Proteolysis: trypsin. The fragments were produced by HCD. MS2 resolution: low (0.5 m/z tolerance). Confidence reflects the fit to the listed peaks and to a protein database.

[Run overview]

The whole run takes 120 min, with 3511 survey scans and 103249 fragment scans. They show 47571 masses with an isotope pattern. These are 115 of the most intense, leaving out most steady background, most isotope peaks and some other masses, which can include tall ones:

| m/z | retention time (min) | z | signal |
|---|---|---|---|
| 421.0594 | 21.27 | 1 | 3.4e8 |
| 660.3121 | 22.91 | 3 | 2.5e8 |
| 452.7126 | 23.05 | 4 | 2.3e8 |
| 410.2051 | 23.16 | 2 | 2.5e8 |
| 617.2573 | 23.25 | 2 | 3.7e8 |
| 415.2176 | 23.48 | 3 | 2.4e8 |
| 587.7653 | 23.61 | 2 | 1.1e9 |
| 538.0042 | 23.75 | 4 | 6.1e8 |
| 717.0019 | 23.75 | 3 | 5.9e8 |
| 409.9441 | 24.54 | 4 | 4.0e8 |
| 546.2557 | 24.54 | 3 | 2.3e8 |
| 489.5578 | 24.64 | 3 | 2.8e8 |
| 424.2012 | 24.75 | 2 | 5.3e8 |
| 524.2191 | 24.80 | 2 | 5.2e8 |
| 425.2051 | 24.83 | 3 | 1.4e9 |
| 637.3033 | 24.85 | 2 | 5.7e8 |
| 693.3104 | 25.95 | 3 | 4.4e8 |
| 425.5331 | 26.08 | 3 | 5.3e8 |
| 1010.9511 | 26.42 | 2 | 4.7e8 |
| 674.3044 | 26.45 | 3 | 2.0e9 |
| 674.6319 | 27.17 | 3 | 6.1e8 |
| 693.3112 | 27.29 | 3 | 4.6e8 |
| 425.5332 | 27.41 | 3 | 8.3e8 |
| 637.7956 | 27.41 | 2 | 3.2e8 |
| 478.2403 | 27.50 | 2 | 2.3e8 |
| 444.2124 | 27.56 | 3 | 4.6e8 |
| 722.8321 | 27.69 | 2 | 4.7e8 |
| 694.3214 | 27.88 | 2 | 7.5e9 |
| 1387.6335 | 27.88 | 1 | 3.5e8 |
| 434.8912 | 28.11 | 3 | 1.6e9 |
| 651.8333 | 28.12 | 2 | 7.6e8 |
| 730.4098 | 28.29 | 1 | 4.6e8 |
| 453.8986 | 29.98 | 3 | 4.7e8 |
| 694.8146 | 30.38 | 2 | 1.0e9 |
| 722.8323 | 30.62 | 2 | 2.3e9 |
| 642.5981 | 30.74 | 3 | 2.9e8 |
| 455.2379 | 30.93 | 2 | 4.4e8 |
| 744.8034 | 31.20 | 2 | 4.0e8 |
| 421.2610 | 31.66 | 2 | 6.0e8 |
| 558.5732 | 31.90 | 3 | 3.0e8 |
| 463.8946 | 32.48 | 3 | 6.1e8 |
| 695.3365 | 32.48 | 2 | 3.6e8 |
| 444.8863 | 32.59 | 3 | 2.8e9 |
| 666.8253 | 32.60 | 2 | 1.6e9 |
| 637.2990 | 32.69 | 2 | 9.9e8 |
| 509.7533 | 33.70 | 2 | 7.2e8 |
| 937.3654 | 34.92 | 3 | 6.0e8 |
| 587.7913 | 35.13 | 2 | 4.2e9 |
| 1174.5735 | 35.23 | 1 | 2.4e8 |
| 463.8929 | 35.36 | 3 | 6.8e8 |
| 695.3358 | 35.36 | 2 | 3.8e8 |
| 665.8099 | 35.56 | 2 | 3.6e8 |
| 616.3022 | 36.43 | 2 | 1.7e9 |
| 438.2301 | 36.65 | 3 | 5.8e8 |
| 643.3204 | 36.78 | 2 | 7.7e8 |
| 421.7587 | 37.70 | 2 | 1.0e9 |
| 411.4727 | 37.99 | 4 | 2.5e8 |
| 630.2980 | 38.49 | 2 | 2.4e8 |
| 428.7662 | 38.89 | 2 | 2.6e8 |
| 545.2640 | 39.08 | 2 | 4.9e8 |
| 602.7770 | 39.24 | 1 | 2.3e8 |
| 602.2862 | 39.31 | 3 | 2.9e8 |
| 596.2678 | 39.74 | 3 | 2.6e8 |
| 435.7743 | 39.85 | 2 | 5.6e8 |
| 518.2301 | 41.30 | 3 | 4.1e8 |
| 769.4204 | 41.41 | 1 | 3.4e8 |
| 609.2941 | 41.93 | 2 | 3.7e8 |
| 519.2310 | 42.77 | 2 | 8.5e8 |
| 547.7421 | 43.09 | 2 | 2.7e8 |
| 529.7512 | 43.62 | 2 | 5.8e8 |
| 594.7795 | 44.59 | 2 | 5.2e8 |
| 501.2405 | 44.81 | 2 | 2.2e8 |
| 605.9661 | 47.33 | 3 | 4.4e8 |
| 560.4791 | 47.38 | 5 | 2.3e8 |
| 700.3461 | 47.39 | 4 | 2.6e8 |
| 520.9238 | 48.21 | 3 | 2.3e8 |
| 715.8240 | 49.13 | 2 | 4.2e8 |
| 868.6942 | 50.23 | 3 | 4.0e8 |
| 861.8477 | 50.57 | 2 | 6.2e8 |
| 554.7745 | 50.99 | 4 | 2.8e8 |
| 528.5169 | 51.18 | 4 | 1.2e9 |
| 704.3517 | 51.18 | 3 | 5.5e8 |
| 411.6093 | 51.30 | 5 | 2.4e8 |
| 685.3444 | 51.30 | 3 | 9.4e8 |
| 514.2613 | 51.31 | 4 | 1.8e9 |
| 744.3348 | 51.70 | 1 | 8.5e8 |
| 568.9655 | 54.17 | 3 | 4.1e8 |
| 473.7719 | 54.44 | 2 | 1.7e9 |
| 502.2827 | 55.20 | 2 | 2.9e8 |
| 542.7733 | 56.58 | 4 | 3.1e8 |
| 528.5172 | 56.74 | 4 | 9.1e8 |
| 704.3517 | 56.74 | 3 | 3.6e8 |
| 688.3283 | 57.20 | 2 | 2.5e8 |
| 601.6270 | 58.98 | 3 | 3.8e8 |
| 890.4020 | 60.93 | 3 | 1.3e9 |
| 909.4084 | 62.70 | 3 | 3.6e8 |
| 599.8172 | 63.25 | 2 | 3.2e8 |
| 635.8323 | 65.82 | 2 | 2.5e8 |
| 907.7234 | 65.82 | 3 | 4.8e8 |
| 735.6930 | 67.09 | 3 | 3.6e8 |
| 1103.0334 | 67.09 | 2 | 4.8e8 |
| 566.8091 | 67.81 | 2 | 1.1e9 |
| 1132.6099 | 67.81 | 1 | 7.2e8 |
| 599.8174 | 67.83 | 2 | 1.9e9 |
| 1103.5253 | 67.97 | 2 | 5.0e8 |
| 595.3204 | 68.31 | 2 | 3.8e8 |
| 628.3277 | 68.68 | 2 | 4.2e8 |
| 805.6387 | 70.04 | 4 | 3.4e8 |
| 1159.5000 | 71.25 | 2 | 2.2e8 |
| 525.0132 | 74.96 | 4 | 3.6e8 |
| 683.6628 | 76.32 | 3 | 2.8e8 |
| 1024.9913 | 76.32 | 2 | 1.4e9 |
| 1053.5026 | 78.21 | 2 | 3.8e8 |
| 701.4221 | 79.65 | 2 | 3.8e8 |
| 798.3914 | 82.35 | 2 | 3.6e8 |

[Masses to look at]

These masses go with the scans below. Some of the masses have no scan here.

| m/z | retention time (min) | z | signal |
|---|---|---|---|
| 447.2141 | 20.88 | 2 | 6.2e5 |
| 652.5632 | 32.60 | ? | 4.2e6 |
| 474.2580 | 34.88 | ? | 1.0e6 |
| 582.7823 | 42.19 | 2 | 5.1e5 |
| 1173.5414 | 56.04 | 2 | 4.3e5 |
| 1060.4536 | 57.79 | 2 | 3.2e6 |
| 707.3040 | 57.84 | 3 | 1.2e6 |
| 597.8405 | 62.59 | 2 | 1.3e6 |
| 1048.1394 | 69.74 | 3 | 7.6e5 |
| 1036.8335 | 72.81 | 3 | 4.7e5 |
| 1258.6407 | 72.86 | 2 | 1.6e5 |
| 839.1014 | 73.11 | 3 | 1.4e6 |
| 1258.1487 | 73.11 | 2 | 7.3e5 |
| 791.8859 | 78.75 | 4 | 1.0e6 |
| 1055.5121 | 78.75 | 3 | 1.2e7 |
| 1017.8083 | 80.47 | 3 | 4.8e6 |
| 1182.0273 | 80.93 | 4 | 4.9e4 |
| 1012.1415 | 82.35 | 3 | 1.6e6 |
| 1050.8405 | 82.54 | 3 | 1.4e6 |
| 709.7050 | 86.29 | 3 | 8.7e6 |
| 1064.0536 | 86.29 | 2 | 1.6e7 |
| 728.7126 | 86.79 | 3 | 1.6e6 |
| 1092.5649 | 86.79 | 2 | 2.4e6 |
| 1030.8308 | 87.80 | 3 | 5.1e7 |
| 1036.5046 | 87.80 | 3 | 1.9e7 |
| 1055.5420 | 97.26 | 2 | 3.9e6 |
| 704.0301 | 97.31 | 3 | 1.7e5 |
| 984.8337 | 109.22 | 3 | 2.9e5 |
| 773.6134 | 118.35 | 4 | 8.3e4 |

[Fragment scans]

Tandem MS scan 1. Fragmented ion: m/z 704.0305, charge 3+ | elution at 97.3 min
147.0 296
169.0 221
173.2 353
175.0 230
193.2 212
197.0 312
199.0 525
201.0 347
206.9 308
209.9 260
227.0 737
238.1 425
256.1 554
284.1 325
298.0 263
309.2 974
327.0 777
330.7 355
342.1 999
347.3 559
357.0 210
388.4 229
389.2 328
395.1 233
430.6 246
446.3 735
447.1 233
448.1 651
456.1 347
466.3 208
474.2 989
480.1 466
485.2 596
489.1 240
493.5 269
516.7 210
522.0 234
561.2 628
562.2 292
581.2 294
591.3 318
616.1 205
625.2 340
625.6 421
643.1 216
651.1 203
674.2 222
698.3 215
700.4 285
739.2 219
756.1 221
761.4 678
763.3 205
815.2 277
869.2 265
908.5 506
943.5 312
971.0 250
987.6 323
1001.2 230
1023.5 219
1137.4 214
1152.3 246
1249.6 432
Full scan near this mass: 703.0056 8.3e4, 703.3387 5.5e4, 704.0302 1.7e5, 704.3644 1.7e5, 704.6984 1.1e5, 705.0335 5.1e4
Peptide candidates: {"[Gln->pyro-Glu]-QLYPASAFPEDFSILTTVK": 0.99}
Fragment matches: 147.0 -> y1, 197.0 -> a2, 347.3 -> y3, 448.1 -> y4, 480.1 -> b9(2+), 485.2 -> b4, 561.2 -> y5, 562.2 -> y5 iso1, 625.6 -> y11(2+), 698.3 -> prec-H2O(3+), 761.4 -> y7, 908.5 -> y8, 943.5 -> y17(2+), 1023.5 -> y9, 1249.6 -> y11

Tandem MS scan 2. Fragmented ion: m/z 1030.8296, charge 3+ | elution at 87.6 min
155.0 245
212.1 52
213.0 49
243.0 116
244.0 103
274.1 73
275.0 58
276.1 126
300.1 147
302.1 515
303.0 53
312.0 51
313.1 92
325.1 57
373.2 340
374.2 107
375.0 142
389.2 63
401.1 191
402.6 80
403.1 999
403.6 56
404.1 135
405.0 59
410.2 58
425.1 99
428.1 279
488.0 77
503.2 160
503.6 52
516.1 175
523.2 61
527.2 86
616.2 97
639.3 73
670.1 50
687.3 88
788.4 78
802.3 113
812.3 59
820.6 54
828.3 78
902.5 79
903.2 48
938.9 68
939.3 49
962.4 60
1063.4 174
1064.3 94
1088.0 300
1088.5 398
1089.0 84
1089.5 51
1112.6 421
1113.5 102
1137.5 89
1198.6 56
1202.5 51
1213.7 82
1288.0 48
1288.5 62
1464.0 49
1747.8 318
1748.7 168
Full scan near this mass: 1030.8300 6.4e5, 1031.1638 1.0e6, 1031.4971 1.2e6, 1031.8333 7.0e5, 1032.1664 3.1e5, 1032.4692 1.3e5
Peptide candidates: {"C[Pyro-carbamidomethyl]VC[Carbamidomethyl]LPGFVPSDKPNYC[Carbamidomethyl]TPLNTALNLEK": 0.75}
Fragment matches: 243.0 -> b2, 276.1 -> y2, 375.0 -> a3, 389.2 -> y3, 403.1 -> b3, 503.2 -> y4, 516.1 -> b4, 616.2 -> y5, 670.1 -> b6, 687.3 -> y6 or y12(2+), 788.4 -> y7, 902.5 -> y8, 938.9 -> y16(2+), 939.3 -> b16(2+), 1088.5 -> y19(2+), 1112.6 -> y10, 1113.5 -> y10 iso1, 1137.5 -> y20(2+), 1213.7 -> y11, 1288.0 -> y23(2+), 1747.8 -> y15, 1748.7 -> y15 iso1

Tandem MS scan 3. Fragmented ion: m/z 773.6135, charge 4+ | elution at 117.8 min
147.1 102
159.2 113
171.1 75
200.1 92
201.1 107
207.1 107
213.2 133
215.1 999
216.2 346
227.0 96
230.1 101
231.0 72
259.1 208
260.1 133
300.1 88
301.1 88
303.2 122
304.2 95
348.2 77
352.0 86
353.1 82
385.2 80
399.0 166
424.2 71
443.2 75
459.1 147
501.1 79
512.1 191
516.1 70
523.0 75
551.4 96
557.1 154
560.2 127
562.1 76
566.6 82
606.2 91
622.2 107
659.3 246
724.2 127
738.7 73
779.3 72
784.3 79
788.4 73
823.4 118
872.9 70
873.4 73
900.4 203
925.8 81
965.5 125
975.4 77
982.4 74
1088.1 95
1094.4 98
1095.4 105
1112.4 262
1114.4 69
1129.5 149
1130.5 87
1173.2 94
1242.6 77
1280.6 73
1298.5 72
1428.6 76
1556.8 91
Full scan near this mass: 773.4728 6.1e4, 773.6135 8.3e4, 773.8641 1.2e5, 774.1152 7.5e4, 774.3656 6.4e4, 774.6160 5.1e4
Peptide candidates: {"DPEGLFLQDNIVAEFSVDENGH[Carbamidomethyl]MSATAK": 0.10, "DPEGLFLQDNIVAEFSVDENGHM[Carbamidomethyl]SATAK": 0.10, "DPEGLFLQDNIVAE[Carbamidomethyl]FSVDENGHMSATAK": 0.05, "DPEGLFLQDNIVAEFSVD[Carbamidomethyl]ENGHMSATAK": 0.05}
Too few site-determining ions to place the modification firmly.
Fragment matches (best match): 147.1 -> y1, 200.1 -> y2-H2O or b4(2+), 201.1 -> y2-NH3, 213.2 -> b2, 399.0 -> b4, 459.1 -> y5-H2O, 512.1 -> b5, 659.3 -> b6, 784.3 -> y7-H2O, 900.4 -> b8, 925.8 -> y17(2+), 1112.4 -> b10-NH3, 1129.5 -> b10, 1130.5 -> b10 iso1, 1298.5 -> y12-H2O, 1428.6 -> b26-H2O(2+)

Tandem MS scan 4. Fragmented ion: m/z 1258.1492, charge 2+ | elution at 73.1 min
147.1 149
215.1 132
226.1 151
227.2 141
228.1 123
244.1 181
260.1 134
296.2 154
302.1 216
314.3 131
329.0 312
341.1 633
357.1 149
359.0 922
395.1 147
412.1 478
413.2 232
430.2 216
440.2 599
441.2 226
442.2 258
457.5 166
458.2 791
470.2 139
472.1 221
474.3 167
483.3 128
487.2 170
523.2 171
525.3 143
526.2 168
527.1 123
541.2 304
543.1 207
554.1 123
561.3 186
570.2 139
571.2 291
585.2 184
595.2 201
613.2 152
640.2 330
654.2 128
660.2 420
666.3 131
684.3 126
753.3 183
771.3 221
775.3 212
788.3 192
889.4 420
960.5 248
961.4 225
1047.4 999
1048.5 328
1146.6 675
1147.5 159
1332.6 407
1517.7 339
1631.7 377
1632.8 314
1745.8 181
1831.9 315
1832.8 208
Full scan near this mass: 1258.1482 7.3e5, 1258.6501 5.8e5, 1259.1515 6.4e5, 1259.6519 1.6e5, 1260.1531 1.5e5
Peptide candidates: {"ENDVIISINGQSVVSANDVSDVIK": 0.98}
Fragment matches: 147.1 -> y1, 226.1 -> b2-H2O, 244.1 -> b2, 260.1 -> y2, 341.1 -> b3-H2O or y3-H2O, 359.0 -> b3, 430.2 -> a4, 440.2 -> b4-H2O, 458.2 -> b4, 474.3 -> y4, 543.1 -> a5 or y5-H2O, 554.1 -> b5-NH3, 561.3 -> y5, 571.2 -> b5, 660.2 -> y6, 666.3 -> b6-H2O, 684.3 -> b6, 753.3 -> b7-H2O, 771.3 -> b7, 775.3 -> y7, 889.4 -> y8, 960.5 -> y9, 1047.4 -> y10, 1048.5 -> y10 iso1, 1146.6 -> y11, 1147.5 -> y11 iso1, 1332.6 -> y13, 1517.7 -> y15, 1631.7 -> y16, 1632.8 -> y16 iso1, 1831.9 -> y18, 1832.8 -> y18 iso1

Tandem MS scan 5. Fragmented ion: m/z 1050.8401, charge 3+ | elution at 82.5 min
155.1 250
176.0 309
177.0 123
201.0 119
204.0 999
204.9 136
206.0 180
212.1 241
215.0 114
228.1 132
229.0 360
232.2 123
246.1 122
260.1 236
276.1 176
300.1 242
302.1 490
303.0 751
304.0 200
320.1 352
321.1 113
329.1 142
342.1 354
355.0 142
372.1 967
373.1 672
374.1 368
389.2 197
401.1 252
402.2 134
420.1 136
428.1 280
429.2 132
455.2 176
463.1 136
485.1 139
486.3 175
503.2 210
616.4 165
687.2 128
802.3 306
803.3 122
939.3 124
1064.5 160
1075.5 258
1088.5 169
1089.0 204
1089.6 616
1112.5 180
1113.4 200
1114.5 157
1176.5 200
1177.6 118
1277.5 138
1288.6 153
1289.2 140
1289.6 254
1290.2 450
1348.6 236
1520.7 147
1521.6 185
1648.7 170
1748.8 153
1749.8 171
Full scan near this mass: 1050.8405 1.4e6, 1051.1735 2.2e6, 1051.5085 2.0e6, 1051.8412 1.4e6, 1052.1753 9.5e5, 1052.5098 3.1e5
Peptide candidates: {"[Carbamyl]-C[Carbamidomethyl]VC[Carbamidomethyl]LPGFVPSDKPNYC[Carbamidomethyl]TPLNTALNLEK": 0.40}
Fragment matches: 176.0 -> a1, 204.0 -> b1, 232.2 -> b3(2+), 276.1 -> y2, 303.0 -> b2, 372.1 -> y3-NH3, 389.2 -> y3, 463.1 -> b3, 503.2 -> y4, 616.4 -> y5, 687.2 -> y6, 1088.5 -> y19(2+), 1112.5 -> y10, 1288.6 -> y23(2+)

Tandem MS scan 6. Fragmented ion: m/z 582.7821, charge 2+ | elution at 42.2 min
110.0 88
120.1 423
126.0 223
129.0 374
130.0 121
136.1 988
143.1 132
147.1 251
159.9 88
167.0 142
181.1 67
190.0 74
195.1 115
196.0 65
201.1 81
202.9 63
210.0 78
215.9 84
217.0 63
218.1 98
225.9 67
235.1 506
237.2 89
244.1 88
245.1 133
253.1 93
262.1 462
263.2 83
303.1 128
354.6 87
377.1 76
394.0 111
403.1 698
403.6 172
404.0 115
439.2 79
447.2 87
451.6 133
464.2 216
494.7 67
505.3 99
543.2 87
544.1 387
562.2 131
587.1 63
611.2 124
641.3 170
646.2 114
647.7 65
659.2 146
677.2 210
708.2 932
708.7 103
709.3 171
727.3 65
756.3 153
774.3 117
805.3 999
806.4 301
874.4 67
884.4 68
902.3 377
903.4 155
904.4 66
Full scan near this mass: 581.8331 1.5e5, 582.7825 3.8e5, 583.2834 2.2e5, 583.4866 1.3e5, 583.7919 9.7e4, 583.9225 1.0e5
Peptide candidates: {"YVPPPFSDDK": 0.99}
Fragment matches: 120.1 -> immonium F, 129.0 -> y1-H2O, 147.1 -> y1, 235.1 -> a2, 244.1 -> y2-H2O, 245.1 -> b2-H2O or y2-NH3, 262.1 -> y2, 354.6 -> y6(2+), 377.1 -> y3, 403.1 -> y7(2+), 439.2 -> b4-H2O, 447.2 -> y4-NH3, 451.6 -> y8(2+), 464.2 -> y4, 611.2 -> y5, 708.2 -> y6, 805.3 -> y7, 806.4 -> y7 iso1, 884.4 -> y8-H2O, 902.3 -> y8

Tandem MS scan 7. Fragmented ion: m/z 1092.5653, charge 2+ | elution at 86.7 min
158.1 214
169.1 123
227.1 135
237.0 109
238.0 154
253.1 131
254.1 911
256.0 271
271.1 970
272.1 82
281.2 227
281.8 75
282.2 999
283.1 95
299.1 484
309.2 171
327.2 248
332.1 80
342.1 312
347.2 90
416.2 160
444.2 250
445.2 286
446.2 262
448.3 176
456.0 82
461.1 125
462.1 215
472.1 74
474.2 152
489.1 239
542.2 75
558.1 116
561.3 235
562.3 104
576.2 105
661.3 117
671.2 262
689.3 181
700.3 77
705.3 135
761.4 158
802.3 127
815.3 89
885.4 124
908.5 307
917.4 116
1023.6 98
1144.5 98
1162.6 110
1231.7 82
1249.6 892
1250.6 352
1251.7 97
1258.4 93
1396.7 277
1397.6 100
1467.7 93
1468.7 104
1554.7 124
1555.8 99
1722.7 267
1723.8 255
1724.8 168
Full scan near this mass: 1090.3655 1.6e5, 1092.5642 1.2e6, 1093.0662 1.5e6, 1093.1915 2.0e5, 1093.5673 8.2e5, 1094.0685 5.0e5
Peptide candidates: {"[Carbamidomethyl]-QLYPASAFPEDFSILTTVK": 0.35}
Fragment matches: 158.1 -> a1, 271.1 -> a2, 281.2 -> b2-H2O, 282.2 -> b2-NH3, 299.1 -> b2, 347.2 -> y3, 444.2 -> b3-H2O, 445.2 -> b3-NH3, 448.3 -> y4, 462.1 -> b3, 542.2 -> b4-NH3, 561.3 -> y5, 562.3 -> y5 iso1, 689.3 -> a6, 700.3 -> b6-NH3, 761.4 -> y7, 908.5 -> y8, 917.4 -> b8-H2O, 1023.6 -> y9, 1144.5 -> b10-NH3, 1231.7 -> y11-H2O, 1249.6 -> y11, 1250.6 -> y11 iso1, 1258.4 -> b11-H2O, 1396.7 -> y12, 1397.6 -> y12 iso1, 1467.7 -> y13, 1468.7 -> y13 iso1, 1554.7 -> y14, 1555.8 -> y14 iso1, 1722.7 -> y16, 1723.8 -> y16 iso1

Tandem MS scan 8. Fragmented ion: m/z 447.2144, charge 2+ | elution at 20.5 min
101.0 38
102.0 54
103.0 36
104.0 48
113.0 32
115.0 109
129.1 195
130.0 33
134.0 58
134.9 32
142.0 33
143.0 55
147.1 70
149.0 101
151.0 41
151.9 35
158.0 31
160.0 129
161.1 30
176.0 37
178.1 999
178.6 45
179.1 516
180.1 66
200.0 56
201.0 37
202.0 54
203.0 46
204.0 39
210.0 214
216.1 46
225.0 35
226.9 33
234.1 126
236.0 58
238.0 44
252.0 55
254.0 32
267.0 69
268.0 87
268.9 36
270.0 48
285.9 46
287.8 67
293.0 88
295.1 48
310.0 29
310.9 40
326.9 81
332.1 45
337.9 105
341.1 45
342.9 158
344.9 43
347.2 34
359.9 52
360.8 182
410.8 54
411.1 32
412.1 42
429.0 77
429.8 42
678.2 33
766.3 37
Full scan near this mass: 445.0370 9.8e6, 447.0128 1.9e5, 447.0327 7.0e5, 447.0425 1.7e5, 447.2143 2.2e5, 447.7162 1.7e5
Peptide candidates: {"TNSDELSK": 0.45}
Fragment matches: 129.1 -> y1-H2O, 147.1 -> y1, 234.1 -> y2, 347.2 -> y3

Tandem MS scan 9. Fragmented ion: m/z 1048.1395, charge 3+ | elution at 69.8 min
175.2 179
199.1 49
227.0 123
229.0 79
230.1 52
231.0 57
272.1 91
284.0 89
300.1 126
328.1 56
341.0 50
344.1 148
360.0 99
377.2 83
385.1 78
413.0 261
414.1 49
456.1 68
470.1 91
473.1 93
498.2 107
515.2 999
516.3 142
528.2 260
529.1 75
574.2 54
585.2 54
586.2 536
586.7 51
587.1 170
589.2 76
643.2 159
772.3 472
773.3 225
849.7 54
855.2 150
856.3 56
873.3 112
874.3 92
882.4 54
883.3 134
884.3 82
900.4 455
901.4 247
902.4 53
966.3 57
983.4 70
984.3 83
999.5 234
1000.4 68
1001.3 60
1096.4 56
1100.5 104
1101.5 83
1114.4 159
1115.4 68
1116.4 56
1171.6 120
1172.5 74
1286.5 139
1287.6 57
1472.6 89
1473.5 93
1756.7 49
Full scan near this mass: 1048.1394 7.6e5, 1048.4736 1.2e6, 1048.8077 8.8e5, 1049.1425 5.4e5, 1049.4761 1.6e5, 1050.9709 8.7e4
Peptide candidates: {"C[Carbamidomethyl]GVLDDETQLAGGAGPEGEDATVQWAPQDR": 0.90}
Fragment matches: 175.2 -> y1, 272.1 -> y2-H2O, 300.1 -> b3-NH3, 498.2 -> y4-NH3, 515.2 -> y4, 516.3 -> y4 iso1, 528.2 -> b5-NH3, 529.1 -> b5-NH3 iso1, 586.2 -> y5, 772.3 -> y6, 773.3 -> y6 iso1, 849.7 -> y15(2+), 873.3 -> b8-NH3, 882.4 -> y7-H2O, 883.3 -> y7-NH3, 884.3 -> y7-NH3 iso1, 900.4 -> y7, 901.4 -> y7 iso1, 999.5 -> y8, 1100.5 -> y9, 1101.5 -> y9 iso1, 1114.4 -> b10-NH3, 1115.4 -> b10-NH3 iso1, 1171.6 -> y10, 1172.5 -> y10 iso1, 1286.5 -> y11, 1287.6 -> y11 iso1, 1472.6 -> y13, 1473.5 -> y13 iso1

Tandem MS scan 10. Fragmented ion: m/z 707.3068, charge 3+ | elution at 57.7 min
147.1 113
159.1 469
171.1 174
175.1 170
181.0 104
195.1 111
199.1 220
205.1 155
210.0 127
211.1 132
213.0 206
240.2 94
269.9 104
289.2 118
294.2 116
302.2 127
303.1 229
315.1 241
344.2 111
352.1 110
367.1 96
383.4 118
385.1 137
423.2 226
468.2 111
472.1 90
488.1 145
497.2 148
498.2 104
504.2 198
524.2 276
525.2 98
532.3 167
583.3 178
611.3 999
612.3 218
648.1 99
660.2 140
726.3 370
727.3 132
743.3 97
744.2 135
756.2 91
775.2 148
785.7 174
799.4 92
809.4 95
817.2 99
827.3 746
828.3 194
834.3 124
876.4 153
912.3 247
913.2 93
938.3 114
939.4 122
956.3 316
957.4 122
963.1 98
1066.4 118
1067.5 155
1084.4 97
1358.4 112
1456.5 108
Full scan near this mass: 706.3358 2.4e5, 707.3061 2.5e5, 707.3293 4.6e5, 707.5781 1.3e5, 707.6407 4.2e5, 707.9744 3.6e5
Peptide candidates: {"FGFPTPDGGC[Carbamidomethyl]QETDSTFTR": 0.99}
Fragment matches: 175.1 -> y1, 205.1 -> b2, 352.1 -> b3, 423.2 -> y3, 524.2 -> y4, 525.2 -> y4 iso1, 532.3 -> b5-H2O, 611.3 -> y5, 612.3 -> y5 iso1, 726.3 -> y6, 727.3 -> y6 iso1, 744.2 -> b7-H2O, 785.7 -> y14(2+), 827.3 -> y7, 828.3 -> y7 iso1, 876.4 -> b9, 956.3 -> y8, 957.4 -> y8 iso1, 1066.4 -> y9-H2O, 1067.5 -> y9-NH3, 1084.4 -> y9, 1358.4 -> y12, 1456.5 -> y13-NH3

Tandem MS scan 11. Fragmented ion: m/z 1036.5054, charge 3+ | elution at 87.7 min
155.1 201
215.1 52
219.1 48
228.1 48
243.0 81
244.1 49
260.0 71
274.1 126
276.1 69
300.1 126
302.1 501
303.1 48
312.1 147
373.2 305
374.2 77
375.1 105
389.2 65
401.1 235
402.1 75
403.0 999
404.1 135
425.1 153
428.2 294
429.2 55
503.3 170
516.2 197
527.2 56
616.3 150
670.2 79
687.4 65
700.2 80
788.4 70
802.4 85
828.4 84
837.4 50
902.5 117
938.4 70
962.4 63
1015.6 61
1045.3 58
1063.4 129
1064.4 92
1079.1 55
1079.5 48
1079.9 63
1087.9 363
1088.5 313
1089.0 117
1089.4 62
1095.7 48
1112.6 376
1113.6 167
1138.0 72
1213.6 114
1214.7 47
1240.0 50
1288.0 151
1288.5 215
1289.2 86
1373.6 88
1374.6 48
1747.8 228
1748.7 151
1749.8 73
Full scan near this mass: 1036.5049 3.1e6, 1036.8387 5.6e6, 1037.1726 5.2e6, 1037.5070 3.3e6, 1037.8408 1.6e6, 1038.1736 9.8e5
Peptide candidates: {"C[Carbamidomethyl]VC[Carbamidomethyl]LPGFVPSDKPNYC[Carbamidomethyl]TPLNTALNLEK": 0.99}
Fragment matches: 260.0 -> b2, 276.1 -> y2, 389.2 -> y3, 403.0 -> b3-NH3, 404.1 -> b3-NH3 iso1, 503.3 -> y4, 516.2 -> b4-NH3 or b9(2+), 616.3 -> y5, 788.4 -> y7, 902.5 -> y8, 938.4 -> y16(2+), 1015.6 -> y9, 1079.1 -> y19-H2O(2+), 1087.9 -> y19(2+), 1112.6 -> y10, 1113.6 -> y10 iso1, 1213.6 -> y11, 1214.7 -> y11 iso1, 1288.5 -> y23(2+), 1373.6 -> y12, 1374.6 -> y12 iso1, 1747.8 -> y15, 1748.7 -> y15 iso1

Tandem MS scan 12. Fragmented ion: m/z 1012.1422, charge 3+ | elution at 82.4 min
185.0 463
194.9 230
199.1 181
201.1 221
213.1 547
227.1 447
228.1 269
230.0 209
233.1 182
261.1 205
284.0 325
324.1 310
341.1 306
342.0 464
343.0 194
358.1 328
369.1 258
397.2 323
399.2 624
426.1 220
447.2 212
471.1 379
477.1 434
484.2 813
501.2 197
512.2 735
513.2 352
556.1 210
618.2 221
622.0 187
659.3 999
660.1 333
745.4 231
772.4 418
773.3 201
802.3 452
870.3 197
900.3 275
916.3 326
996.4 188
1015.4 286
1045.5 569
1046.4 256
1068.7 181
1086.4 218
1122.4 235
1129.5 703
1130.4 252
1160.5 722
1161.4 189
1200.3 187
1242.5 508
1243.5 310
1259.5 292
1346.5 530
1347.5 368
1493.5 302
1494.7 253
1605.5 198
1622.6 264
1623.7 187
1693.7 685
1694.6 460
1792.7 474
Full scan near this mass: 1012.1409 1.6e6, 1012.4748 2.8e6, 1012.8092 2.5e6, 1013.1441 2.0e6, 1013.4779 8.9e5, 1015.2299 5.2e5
Peptide candidates: {"DPEGLFLQDNIVAEFSVDENGHMSATAK": 0.99}
Fragment matches: 185.0 -> a2, 194.9 -> b2-H2O, 201.1 -> y2-NH3, 213.1 -> b2, 324.1 -> b3-H2O, 342.0 -> b3, 399.2 -> b4, 477.1 -> y5, 512.2 -> b5, 622.0 -> b11(2+), 659.3 -> b6, 660.1 -> b6 iso1, 745.4 -> y7, 772.4 -> b7, 773.3 -> b7 iso1, 802.3 -> y8, 900.3 -> b8, 916.3 -> y9, 1015.4 -> b9, 1045.5 -> y10, 1046.4 -> y10 iso1, 1129.5 -> b10, 1130.4 -> b10 iso1, 1160.5 -> y11, 1161.4 -> y11 iso1, 1242.5 -> b11, 1243.5 -> b11 iso1, 1259.5 -> y12, 1346.5 -> y13, 1347.5 -> y13 iso1, 1493.5 -> y14, 1494.7 -> y14 iso1, 1622.6 -> y15, 1623.7 -> y15 iso1, 1693.7 -> y16, 1694.6 -> y16 iso1, 1792.7 -> y17

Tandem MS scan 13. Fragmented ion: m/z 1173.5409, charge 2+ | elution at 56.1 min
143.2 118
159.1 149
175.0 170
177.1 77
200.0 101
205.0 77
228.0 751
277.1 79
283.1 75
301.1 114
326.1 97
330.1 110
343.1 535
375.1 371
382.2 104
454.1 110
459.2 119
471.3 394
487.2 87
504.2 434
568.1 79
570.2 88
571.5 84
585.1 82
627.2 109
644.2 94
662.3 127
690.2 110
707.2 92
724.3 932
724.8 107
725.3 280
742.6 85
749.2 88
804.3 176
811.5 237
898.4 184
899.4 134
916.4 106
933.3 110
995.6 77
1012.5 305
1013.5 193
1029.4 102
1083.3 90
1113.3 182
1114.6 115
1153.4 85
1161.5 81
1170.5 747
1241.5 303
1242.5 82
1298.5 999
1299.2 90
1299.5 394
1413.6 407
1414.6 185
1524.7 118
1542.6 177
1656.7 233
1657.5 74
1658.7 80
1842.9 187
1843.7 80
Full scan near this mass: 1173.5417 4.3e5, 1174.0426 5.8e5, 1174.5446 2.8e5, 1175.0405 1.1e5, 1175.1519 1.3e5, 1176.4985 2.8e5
Peptide candidates: {"[Carbamidomethyl]-IGFEWNEDGAGTNSSPGVQPAR": 0.70}
Fragment matches: 159.1 -> immonium W, 175.0 -> y1, 200.0 -> a2, 228.0 -> b2, 326.1 -> y3-NH3, 343.1 -> y3, 375.1 -> b3, 454.1 -> y4-NH3, 471.3 -> y4, 504.2 -> b4, 570.2 -> y5, 627.2 -> y6, 662.3 -> a5, 690.2 -> b5, 707.2 -> y15(2+) or y7-NH3, 724.3 -> y7, 804.3 -> b6, 811.5 -> y8, 898.4 -> y9, 899.4 -> y9 iso1, 916.4 -> b7-NH3, 933.3 -> b7, 995.6 -> y10-NH3, 1012.5 -> y10, 1013.5 -> y10 iso1, 1153.4 -> y12-NH3, 1170.5 -> y12, 1241.5 -> y13, 1242.5 -> y13 iso1, 1298.5 -> y14, 1413.6 -> y15, 1414.6 -> y15 iso1, 1524.7 -> y16-H2O, 1542.6 -> y16, 1656.7 -> y17, 1657.5 -> y17 iso1, 1842.9 -> y18, 1843.7 -> y18 iso1

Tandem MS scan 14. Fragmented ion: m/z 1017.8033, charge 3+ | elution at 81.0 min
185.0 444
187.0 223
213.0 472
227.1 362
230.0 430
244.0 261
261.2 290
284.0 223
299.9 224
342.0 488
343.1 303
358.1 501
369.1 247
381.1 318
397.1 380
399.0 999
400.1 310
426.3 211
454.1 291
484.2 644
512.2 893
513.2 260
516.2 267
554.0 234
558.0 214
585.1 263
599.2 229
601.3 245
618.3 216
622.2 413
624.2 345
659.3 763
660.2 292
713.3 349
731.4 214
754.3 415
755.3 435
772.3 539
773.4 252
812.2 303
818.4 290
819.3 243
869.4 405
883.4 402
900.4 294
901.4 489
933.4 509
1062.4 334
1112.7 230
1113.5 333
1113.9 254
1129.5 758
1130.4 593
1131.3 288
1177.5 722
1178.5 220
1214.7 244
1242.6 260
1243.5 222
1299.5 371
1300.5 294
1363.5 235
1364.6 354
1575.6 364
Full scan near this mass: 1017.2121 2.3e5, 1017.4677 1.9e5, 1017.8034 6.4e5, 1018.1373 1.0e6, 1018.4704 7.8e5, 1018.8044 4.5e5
Compared with scan 12, the neutral mass is about 16.98 Da heavier. The peaks in common include that scan's b3, b4, b5, b6, b7, b8, b10 and b11. Moved by the same mass: scan 12's y9 to 933.4, y10 to 1062.4, y11 to 1177.5, y13 to 1363.5.
Peptide candidates: {"DPEGLFLQDNIVAEFSVDEN[Deamidated]GHM[Oxidation]SATAK": 0.85}
Fragment matches: 185.0 -> a2, 213.0 -> b2, 342.0 -> b3, 381.1 -> b4-H2O or y7(2+), 399.0 -> b4, 400.1 -> b4 iso1, 512.2 -> b5, 513.2 -> b5 iso1, 624.2 -> y6, 659.3 -> b6, 660.2 -> b6 iso1, 772.3 -> b7, 773.4 -> b7 iso1, 818.4 -> y8, 883.4 -> b8-NH3, 900.4 -> b8, 933.4 -> y9, 1062.4 -> y10, 1129.5 -> b10, 1130.4 -> b10 iso1, 1177.5 -> y11, 1178.5 -> y11 iso1, 1214.7 -> b22(2+), 1242.6 -> b11, 1243.5 -> b11 iso1, 1363.5 -> y13

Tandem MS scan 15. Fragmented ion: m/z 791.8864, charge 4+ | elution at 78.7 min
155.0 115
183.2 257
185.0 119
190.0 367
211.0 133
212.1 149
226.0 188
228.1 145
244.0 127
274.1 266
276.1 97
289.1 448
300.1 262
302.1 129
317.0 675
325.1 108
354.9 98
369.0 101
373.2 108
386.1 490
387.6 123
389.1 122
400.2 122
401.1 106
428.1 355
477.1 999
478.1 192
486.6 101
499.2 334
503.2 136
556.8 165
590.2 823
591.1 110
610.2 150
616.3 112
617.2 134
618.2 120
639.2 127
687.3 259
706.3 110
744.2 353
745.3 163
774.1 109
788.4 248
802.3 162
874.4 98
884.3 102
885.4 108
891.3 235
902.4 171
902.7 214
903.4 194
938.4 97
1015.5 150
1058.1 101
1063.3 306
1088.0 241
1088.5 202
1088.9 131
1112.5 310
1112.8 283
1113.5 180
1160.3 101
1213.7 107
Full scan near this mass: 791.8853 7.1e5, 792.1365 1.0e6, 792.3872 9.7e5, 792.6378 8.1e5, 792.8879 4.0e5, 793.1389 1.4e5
Relative to scan 11, the neutral mass is about 57.02 Da heavier. Shared peaks include scan 11's y5, y7, y8, y9, y10, y11, y16(2+) and y19(2+). Moved by the same mass: scan 11's b2 to 317.0.
Peptide candidates: {"[Carbamidomethyl]-C[Carbamidomethyl]VC[Carbamidomethyl]LPGFVPSDKPNYC[Carbamidomethyl]TPLNTALNLEK": 0.75}
Fragment matches: 190.0 -> a1, 276.1 -> y2, 289.1 -> a2, 317.0 -> b2, 389.1 -> y3, 477.1 -> b3, 478.1 -> b3 iso1, 503.2 -> y4, 556.8 -> y10(2+), 590.2 -> b4, 591.1 -> b4 iso1, 616.3 -> y5, 687.3 -> y6 or b5, 744.2 -> b6, 745.3 -> b6 iso1, 788.4 -> y7, 874.4 -> y15(2+), 885.4 -> y8-NH3, 891.3 -> b7, 902.7 -> y8, 938.4 -> y16(2+), 1015.5 -> y9, 1088.0 -> y19(2+), 1112.5 -> y10, 1213.7 -> y11

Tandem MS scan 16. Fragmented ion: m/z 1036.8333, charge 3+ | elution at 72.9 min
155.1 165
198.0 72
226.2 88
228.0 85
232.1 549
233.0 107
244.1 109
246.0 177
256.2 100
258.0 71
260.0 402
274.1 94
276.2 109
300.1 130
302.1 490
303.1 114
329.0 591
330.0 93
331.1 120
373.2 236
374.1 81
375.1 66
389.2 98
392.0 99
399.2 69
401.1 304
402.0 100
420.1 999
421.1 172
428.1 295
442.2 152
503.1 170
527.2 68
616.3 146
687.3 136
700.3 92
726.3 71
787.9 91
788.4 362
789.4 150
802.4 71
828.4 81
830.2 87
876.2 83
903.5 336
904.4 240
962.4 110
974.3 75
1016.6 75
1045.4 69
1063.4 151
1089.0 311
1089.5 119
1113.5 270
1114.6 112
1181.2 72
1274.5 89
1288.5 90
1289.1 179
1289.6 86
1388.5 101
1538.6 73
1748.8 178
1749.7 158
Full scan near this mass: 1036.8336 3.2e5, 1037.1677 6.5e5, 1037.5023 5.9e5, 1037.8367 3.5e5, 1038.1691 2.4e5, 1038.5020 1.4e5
Relative to scan 11, the neutral mass is about 0.98 Da heavier. The peaks in common include scan 11's b2, y2, y3, y4, y5 and y7.
Peptide candidates: {"C[Carbamidomethyl]VC[Carbamidomethyl]LPGFVPSDKPNYC[Carbamidomethyl]TPLN[Deamidated]TALNLEK": 0.95}
Fragment matches: 232.1 -> a2, 258.0 -> y2-H2O, 260.0 -> b2, 276.2 -> y2, 389.2 -> y3, 392.0 -> a3, 420.1 -> b3, 421.1 -> b3 iso1, 503.1 -> y4, 616.3 -> y5, 687.3 -> b6 or y6, 726.3 -> y19(3+), 788.4 -> y7, 789.4 -> y7 iso1, 903.5 -> y8, 904.4 -> y8 iso1, 1016.6 -> y9, 1089.0 -> y19(2+), 1089.5 -> a10, 1113.5 -> y10, 1114.6 -> y10 iso1, 1289.1 -> y23(2+), 1748.8 -> y15, 1749.7 -> y15 iso1

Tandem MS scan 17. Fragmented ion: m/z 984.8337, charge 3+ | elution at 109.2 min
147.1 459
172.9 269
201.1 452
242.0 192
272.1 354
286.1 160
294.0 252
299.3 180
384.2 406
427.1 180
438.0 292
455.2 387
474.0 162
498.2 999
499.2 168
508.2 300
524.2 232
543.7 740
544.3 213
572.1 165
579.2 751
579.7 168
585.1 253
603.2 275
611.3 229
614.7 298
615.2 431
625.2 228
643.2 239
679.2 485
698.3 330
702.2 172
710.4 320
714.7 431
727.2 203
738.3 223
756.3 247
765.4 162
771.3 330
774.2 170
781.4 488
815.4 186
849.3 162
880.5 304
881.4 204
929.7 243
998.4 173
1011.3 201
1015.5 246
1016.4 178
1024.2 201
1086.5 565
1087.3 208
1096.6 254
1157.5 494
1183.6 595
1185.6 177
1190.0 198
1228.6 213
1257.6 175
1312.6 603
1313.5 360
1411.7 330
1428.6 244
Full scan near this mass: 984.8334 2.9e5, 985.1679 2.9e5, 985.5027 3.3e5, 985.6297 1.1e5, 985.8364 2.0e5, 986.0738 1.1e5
Peptide candidates: {"[Carbamidomethyl]-TGPAASTLSDGAAAEALVESSEVAVIGFFK": 0.35}
Fragment matches: 147.1 -> y1, 294.0 -> y2, 384.2 -> b4, 455.2 -> b5, 498.2 -> y4, 499.2 -> y4 iso1, 524.2 -> b6-H2O, 611.3 -> y5, 625.2 -> b7-H2O, 643.2 -> b7, 679.2 -> b15(2+), 710.4 -> y6, 714.7 -> b16(2+), 738.3 -> b8-H2O, 756.3 -> b8, 771.3 -> b17(2+), 781.4 -> y7, 815.4 -> a9, 880.5 -> y8, 881.4 -> y8 iso1, 998.4 -> y20(2+) or b11-NH3, 1015.5 -> b11, 1016.4 -> b11 iso1, 1086.5 -> b12 or b23(2+), 1096.6 -> y10, 1157.5 -> b13, 1183.6 -> y11, 1228.6 -> b14, 1312.6 -> y12, 1313.5 -> y12 iso1, 1411.7 -> y13, 1428.6 -> b16

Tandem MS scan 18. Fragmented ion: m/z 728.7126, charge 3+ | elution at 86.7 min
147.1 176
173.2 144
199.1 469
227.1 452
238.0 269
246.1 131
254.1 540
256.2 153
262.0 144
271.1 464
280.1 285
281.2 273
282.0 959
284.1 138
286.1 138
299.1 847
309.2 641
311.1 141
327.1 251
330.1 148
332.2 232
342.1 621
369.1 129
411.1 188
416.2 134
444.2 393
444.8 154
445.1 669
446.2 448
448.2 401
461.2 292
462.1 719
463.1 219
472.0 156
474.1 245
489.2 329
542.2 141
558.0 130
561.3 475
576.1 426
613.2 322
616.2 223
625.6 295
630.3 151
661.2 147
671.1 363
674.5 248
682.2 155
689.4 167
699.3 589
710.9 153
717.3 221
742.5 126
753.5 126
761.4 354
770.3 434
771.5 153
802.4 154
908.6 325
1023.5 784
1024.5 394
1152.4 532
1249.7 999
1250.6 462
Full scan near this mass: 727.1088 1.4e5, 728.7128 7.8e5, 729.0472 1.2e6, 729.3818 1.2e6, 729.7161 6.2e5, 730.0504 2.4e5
Against scan 1, the neutral mass is about 74.05 Da heavier. Recurring here: that scan's y1, y4, y5, y7, y8, y9, y11 and y11(2+).
Peptide candidates: {"[Carbamidomethyl]-QLYPASAFPEDFSILTTVK": 0.55}
Fragment matches: 147.1 -> y1, 246.1 -> y2, 271.1 -> a2, 280.1 -> b4(2+), 282.0 -> b2-NH3, 299.1 -> b2, 330.1 -> y3-NH3, 445.1 -> b3-NH3, 448.2 -> y4, 462.1 -> b3, 463.1 -> b3 iso1, 542.2 -> b4-NH3, 561.3 -> y5, 613.2 -> b5-NH3, 616.2 -> y11-H2O(2+), 625.6 -> y11(2+), 630.3 -> b5, 674.5 -> y6, 699.3 -> y12(2+) or b6-H2O, 717.3 -> b6, 761.4 -> y7, 770.3 -> b7-H2O, 771.5 -> b7-H2O iso1, 908.6 -> y8, 1023.5 -> y9, 1024.5 -> y9 iso1, 1152.4 -> y10, 1249.7 -> y11, 1250.6 -> y11 iso1

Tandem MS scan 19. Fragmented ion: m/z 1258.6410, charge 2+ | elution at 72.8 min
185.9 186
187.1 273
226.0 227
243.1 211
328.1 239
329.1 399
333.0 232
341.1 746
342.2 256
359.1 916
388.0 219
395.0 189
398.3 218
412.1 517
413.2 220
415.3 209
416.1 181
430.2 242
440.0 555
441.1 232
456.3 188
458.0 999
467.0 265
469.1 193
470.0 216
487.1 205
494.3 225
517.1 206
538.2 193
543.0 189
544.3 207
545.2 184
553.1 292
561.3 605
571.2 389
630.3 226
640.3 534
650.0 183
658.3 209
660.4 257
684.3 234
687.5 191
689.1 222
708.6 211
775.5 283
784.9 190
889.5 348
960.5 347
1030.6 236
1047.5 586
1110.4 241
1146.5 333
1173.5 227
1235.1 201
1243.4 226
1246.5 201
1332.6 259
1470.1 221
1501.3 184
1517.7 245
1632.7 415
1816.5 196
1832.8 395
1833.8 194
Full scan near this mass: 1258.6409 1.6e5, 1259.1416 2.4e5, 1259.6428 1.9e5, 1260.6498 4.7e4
Against scan 4, the neutral mass is about 0.98 Da heavier. Shared peaks include scan 4's y6, y7, y8, y9, y10, y11, y13 and y15.
Peptide candidates: {"ENDVIISIN[Deamidated]GQSVVSANDVSDVIK": 0.98}
Fragment matches: 226.0 -> b2-H2O, 243.1 -> y2-NH3, 341.1 -> b3-H2O or y3-H2O, 359.1 -> b3, 430.2 -> a4, 440.0 -> b4-H2O, 456.3 -> y4-H2O, 458.0 -> b4, 553.1 -> b5-H2O, 561.3 -> y5, 571.2 -> b5, 660.4 -> y6, 684.3 -> b6, 775.5 -> y7, 889.5 -> y8, 960.5 -> y9, 1047.5 -> y10, 1146.5 -> y11, 1332.6 -> y13, 1517.7 -> y15, 1632.7 -> y16, 1832.8 -> y18, 1833.8 -> y18 iso1

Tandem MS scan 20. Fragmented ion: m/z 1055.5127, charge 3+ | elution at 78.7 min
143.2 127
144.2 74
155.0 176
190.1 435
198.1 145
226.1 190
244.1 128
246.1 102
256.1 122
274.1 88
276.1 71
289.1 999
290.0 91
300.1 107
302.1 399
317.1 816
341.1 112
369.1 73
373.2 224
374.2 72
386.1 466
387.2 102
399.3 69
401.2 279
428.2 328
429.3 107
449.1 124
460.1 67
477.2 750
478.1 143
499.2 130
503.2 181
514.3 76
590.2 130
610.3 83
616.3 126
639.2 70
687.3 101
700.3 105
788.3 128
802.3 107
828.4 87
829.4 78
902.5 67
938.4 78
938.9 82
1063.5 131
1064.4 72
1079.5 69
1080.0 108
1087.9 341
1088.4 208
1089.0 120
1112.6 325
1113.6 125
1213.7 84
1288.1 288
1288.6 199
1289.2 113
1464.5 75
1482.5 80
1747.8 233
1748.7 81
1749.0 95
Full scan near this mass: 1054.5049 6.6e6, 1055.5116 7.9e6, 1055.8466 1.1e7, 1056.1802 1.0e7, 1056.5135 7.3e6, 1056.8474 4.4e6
Relative to scan 11, this peptide measures about 57.02 Da heavier. Recurring here: scan 11's y5, y7, y8, y10, y11, y15, y19(2+) and y23(2+). Shifted by that mass: scan 11's b2 to 317.1.
Peptide candidates: {"[Carbamidomethyl]-C[Carbamidomethyl]VC[Carbamidomethyl]LPGFVPSDKPNYC[Carbamidomethyl]TPLNTALNLEK": 0.70}
Fragment matches: 190.1 -> a1, 276.1 -> y2, 289.1 -> a2, 317.1 -> b2, 449.1 -> a3, 460.1 -> b3-NH3, 477.2 -> b3, 478.1 -> b3 iso1, 503.2 -> y4, 590.2 -> b4, 616.3 -> y5, 687.3 -> y6 or b5, 788.3 -> y7, 902.5 -> y8, 938.9 -> y16(2+), 1087.9 -> y19(2+), 1112.6 -> y10, 1113.6 -> y10 iso1, 1213.7 -> y11, 1288.1 -> y23(2+), 1747.8 -> y15, 1748.7 -> y15 iso1

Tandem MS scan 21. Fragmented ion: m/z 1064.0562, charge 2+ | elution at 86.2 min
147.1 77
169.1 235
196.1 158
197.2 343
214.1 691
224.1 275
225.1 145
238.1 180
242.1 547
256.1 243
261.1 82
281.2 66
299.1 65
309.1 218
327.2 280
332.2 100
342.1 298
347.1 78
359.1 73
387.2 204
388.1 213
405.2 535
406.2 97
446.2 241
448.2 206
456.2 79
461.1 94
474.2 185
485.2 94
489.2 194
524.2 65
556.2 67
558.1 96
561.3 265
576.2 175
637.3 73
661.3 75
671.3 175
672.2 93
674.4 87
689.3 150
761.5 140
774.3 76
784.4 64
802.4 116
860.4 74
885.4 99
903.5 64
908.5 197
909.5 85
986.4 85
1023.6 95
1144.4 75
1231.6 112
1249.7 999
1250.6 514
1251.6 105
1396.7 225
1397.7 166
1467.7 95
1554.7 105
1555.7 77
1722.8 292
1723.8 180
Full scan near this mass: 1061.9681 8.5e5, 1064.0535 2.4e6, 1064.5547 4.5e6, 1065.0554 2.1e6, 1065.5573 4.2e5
Against scan 1, this peptide measures about 17.03 Da heavier. Shared peaks include that scan's y1, y3, y4, y5, y7, y8, y9 and y11.
Peptide candidates: {"QLYPASAFPEDFSILTTVK": 0.99}
Fragment matches: 147.1 -> y1, 214.1 -> a2, 224.1 -> b2-H2O, 242.1 -> b2, 347.1 -> y3, 387.2 -> b3-H2O, 388.1 -> b3-NH3, 405.2 -> b3, 406.2 -> b3 iso1, 448.2 -> y4, 474.2 -> a4, 485.2 -> b4-NH3, 556.2 -> b5-NH3, 561.3 -> y5, 674.4 -> y6, 761.5 -> y7, 860.4 -> b8-H2O, 908.5 -> y8, 909.5 -> y8 iso1, 1023.6 -> y9, 1231.6 -> y11-H2O, 1249.7 -> y11, 1250.6 -> y11 iso1, 1396.7 -> y12, 1397.7 -> y12 iso1, 1467.7 -> y13, 1554.7 -> y14, 1555.7 -> y14 iso1, 1722.8 -> y16, 1723.8 -> y16 iso1

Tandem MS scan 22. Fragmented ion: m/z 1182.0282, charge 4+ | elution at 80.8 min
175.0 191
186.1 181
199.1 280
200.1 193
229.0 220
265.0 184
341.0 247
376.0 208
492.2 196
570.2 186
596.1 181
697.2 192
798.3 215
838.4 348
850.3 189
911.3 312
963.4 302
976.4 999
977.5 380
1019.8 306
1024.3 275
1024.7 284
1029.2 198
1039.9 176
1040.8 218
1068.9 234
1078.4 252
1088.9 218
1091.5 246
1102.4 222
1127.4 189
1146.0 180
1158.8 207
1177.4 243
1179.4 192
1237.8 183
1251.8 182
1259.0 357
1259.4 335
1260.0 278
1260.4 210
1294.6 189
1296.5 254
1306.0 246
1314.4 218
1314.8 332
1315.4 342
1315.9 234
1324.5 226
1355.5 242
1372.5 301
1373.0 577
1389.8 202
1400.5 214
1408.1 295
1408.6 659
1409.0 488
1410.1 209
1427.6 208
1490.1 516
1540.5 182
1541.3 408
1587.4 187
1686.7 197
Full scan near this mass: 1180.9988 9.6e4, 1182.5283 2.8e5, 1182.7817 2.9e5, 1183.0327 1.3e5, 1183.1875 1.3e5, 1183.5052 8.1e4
Peptide candidates: no confident match

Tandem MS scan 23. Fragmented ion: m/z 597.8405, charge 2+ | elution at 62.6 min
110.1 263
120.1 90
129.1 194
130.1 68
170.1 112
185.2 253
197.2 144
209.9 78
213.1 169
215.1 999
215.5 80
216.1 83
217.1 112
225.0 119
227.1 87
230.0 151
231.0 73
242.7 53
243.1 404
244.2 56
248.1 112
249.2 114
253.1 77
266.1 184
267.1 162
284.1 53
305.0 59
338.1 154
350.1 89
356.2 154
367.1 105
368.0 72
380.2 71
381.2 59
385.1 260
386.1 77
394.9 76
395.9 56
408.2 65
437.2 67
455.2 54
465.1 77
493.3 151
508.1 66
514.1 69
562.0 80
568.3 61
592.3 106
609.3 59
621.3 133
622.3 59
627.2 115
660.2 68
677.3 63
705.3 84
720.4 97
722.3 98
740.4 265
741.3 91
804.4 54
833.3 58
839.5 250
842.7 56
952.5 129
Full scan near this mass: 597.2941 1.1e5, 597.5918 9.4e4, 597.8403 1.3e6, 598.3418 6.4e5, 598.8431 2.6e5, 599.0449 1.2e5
Peptide candidates: {"EILVLLEHQT": 0.99}
Fragment matches: 110.1 -> immonium H, 120.1 -> y1, 215.1 -> a2, 225.0 -> b2-H2O, 243.1 -> b2, 248.1 -> y2, 338.1 -> b3-H2O, 356.2 -> b3, 367.1 -> y3-H2O, 385.1 -> y3, 386.1 -> y3 iso1, 437.2 -> b4-H2O, 455.2 -> b4, 514.1 -> y4, 568.3 -> b5, 609.3 -> y5-H2O, 627.2 -> y5, 740.4 -> y6, 741.3 -> y6 iso1, 839.5 -> y7, 952.5 -> y8

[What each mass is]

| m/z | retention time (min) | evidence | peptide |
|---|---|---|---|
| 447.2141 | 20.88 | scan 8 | TNSDELSK (only a guess) |
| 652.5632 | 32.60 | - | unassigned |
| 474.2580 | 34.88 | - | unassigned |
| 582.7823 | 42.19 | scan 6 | YVPPPFSDDK |
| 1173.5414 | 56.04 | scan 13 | [Carbamidomethyl]-IGFEWNEDGAGTNSSPGVQPAR (uncertain) |
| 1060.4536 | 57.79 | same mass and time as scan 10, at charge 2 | FGFPTPDGGC[Carbamidomethyl]QETDSTFTR |
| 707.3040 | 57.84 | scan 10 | FGFPTPDGGC[Carbamidomethyl]QETDSTFTR |
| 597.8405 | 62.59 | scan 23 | EILVLLEHQT |
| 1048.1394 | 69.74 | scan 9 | C[Carbamidomethyl]GVLDDETQLAGGAGPEGEDATVQWAPQDR |
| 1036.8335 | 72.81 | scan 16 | C[Carbamidomethyl]VC[Carbamidomethyl]LPGFVPSDKPNYC[Carbamidomethyl]TPLN[Deamidated]TALNLEK |
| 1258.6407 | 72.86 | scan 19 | ENDVIISIN[Deamidated]GQSVVSANDVSDVIK |
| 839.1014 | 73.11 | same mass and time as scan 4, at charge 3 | ENDVIISINGQSVVSANDVSDVIK |
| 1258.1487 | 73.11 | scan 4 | ENDVIISINGQSVVSANDVSDVIK |
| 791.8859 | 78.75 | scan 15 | [Carbamidomethyl]-C[Carbamidomethyl]VC[Carbamidomethyl]LPGFVPSDKPNYC[Carbamidomethyl]TPLNTALNLEK (uncertain) |
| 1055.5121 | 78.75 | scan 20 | [Carbamidomethyl]-C[Carbamidomethyl]VC[Carbamidomethyl]LPGFVPSDKPNYC[Carbamidomethyl]TPLNTALNLEK (uncertain) |
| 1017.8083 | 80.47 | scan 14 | DPEGLFLQDNIVAEFSVDEN[Deamidated]GHM[Oxidation]SATAK |
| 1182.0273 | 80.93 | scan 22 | unassigned |
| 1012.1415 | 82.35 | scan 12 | DPEGLFLQDNIVAEFSVDENGHMSATAK |
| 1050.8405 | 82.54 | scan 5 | [Carbamyl]-C[Carbamidomethyl]VC[Carbamidomethyl]LPGFVPSDKPNYC[Carbamidomethyl]TPLNTALNLEK (only a guess) |
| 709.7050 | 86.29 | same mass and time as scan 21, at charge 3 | QLYPASAFPEDFSILTTVK |
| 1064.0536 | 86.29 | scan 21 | QLYPASAFPEDFSILTTVK |
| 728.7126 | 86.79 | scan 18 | [Carbamidomethyl]-QLYPASAFPEDFSILTTVK (uncertain) |
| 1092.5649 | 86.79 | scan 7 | [Carbamidomethyl]-QLYPASAFPEDFSILTTVK (only a guess) |
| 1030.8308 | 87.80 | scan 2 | C[Pyro-carbamidomethyl]VC[Carbamidomethyl]LPGFVPSDKPNYC[Carbamidomethyl]TPLNTALNLEK (uncertain) |
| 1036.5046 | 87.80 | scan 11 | C[Carbamidomethyl]VC[Carbamidomethyl]LPGFVPSDKPNYC[Carbamidomethyl]TPLNTALNLEK |
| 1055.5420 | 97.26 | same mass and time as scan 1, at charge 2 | [Gln->pyro-Glu]-QLYPASAFPEDFSILTTVK |
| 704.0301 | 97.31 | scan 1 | [Gln->pyro-Glu]-QLYPASAFPEDFSILTTVK |
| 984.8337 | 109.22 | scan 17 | [Carbamidomethyl]-TGPAASTLSDGAAAEALVESSEVAVIGFFK (only a guess) |
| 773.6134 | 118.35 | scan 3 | DPEGLFLQDNIVAEFSVDENGH[Carbamidomethyl]MSATAK (only a guess) |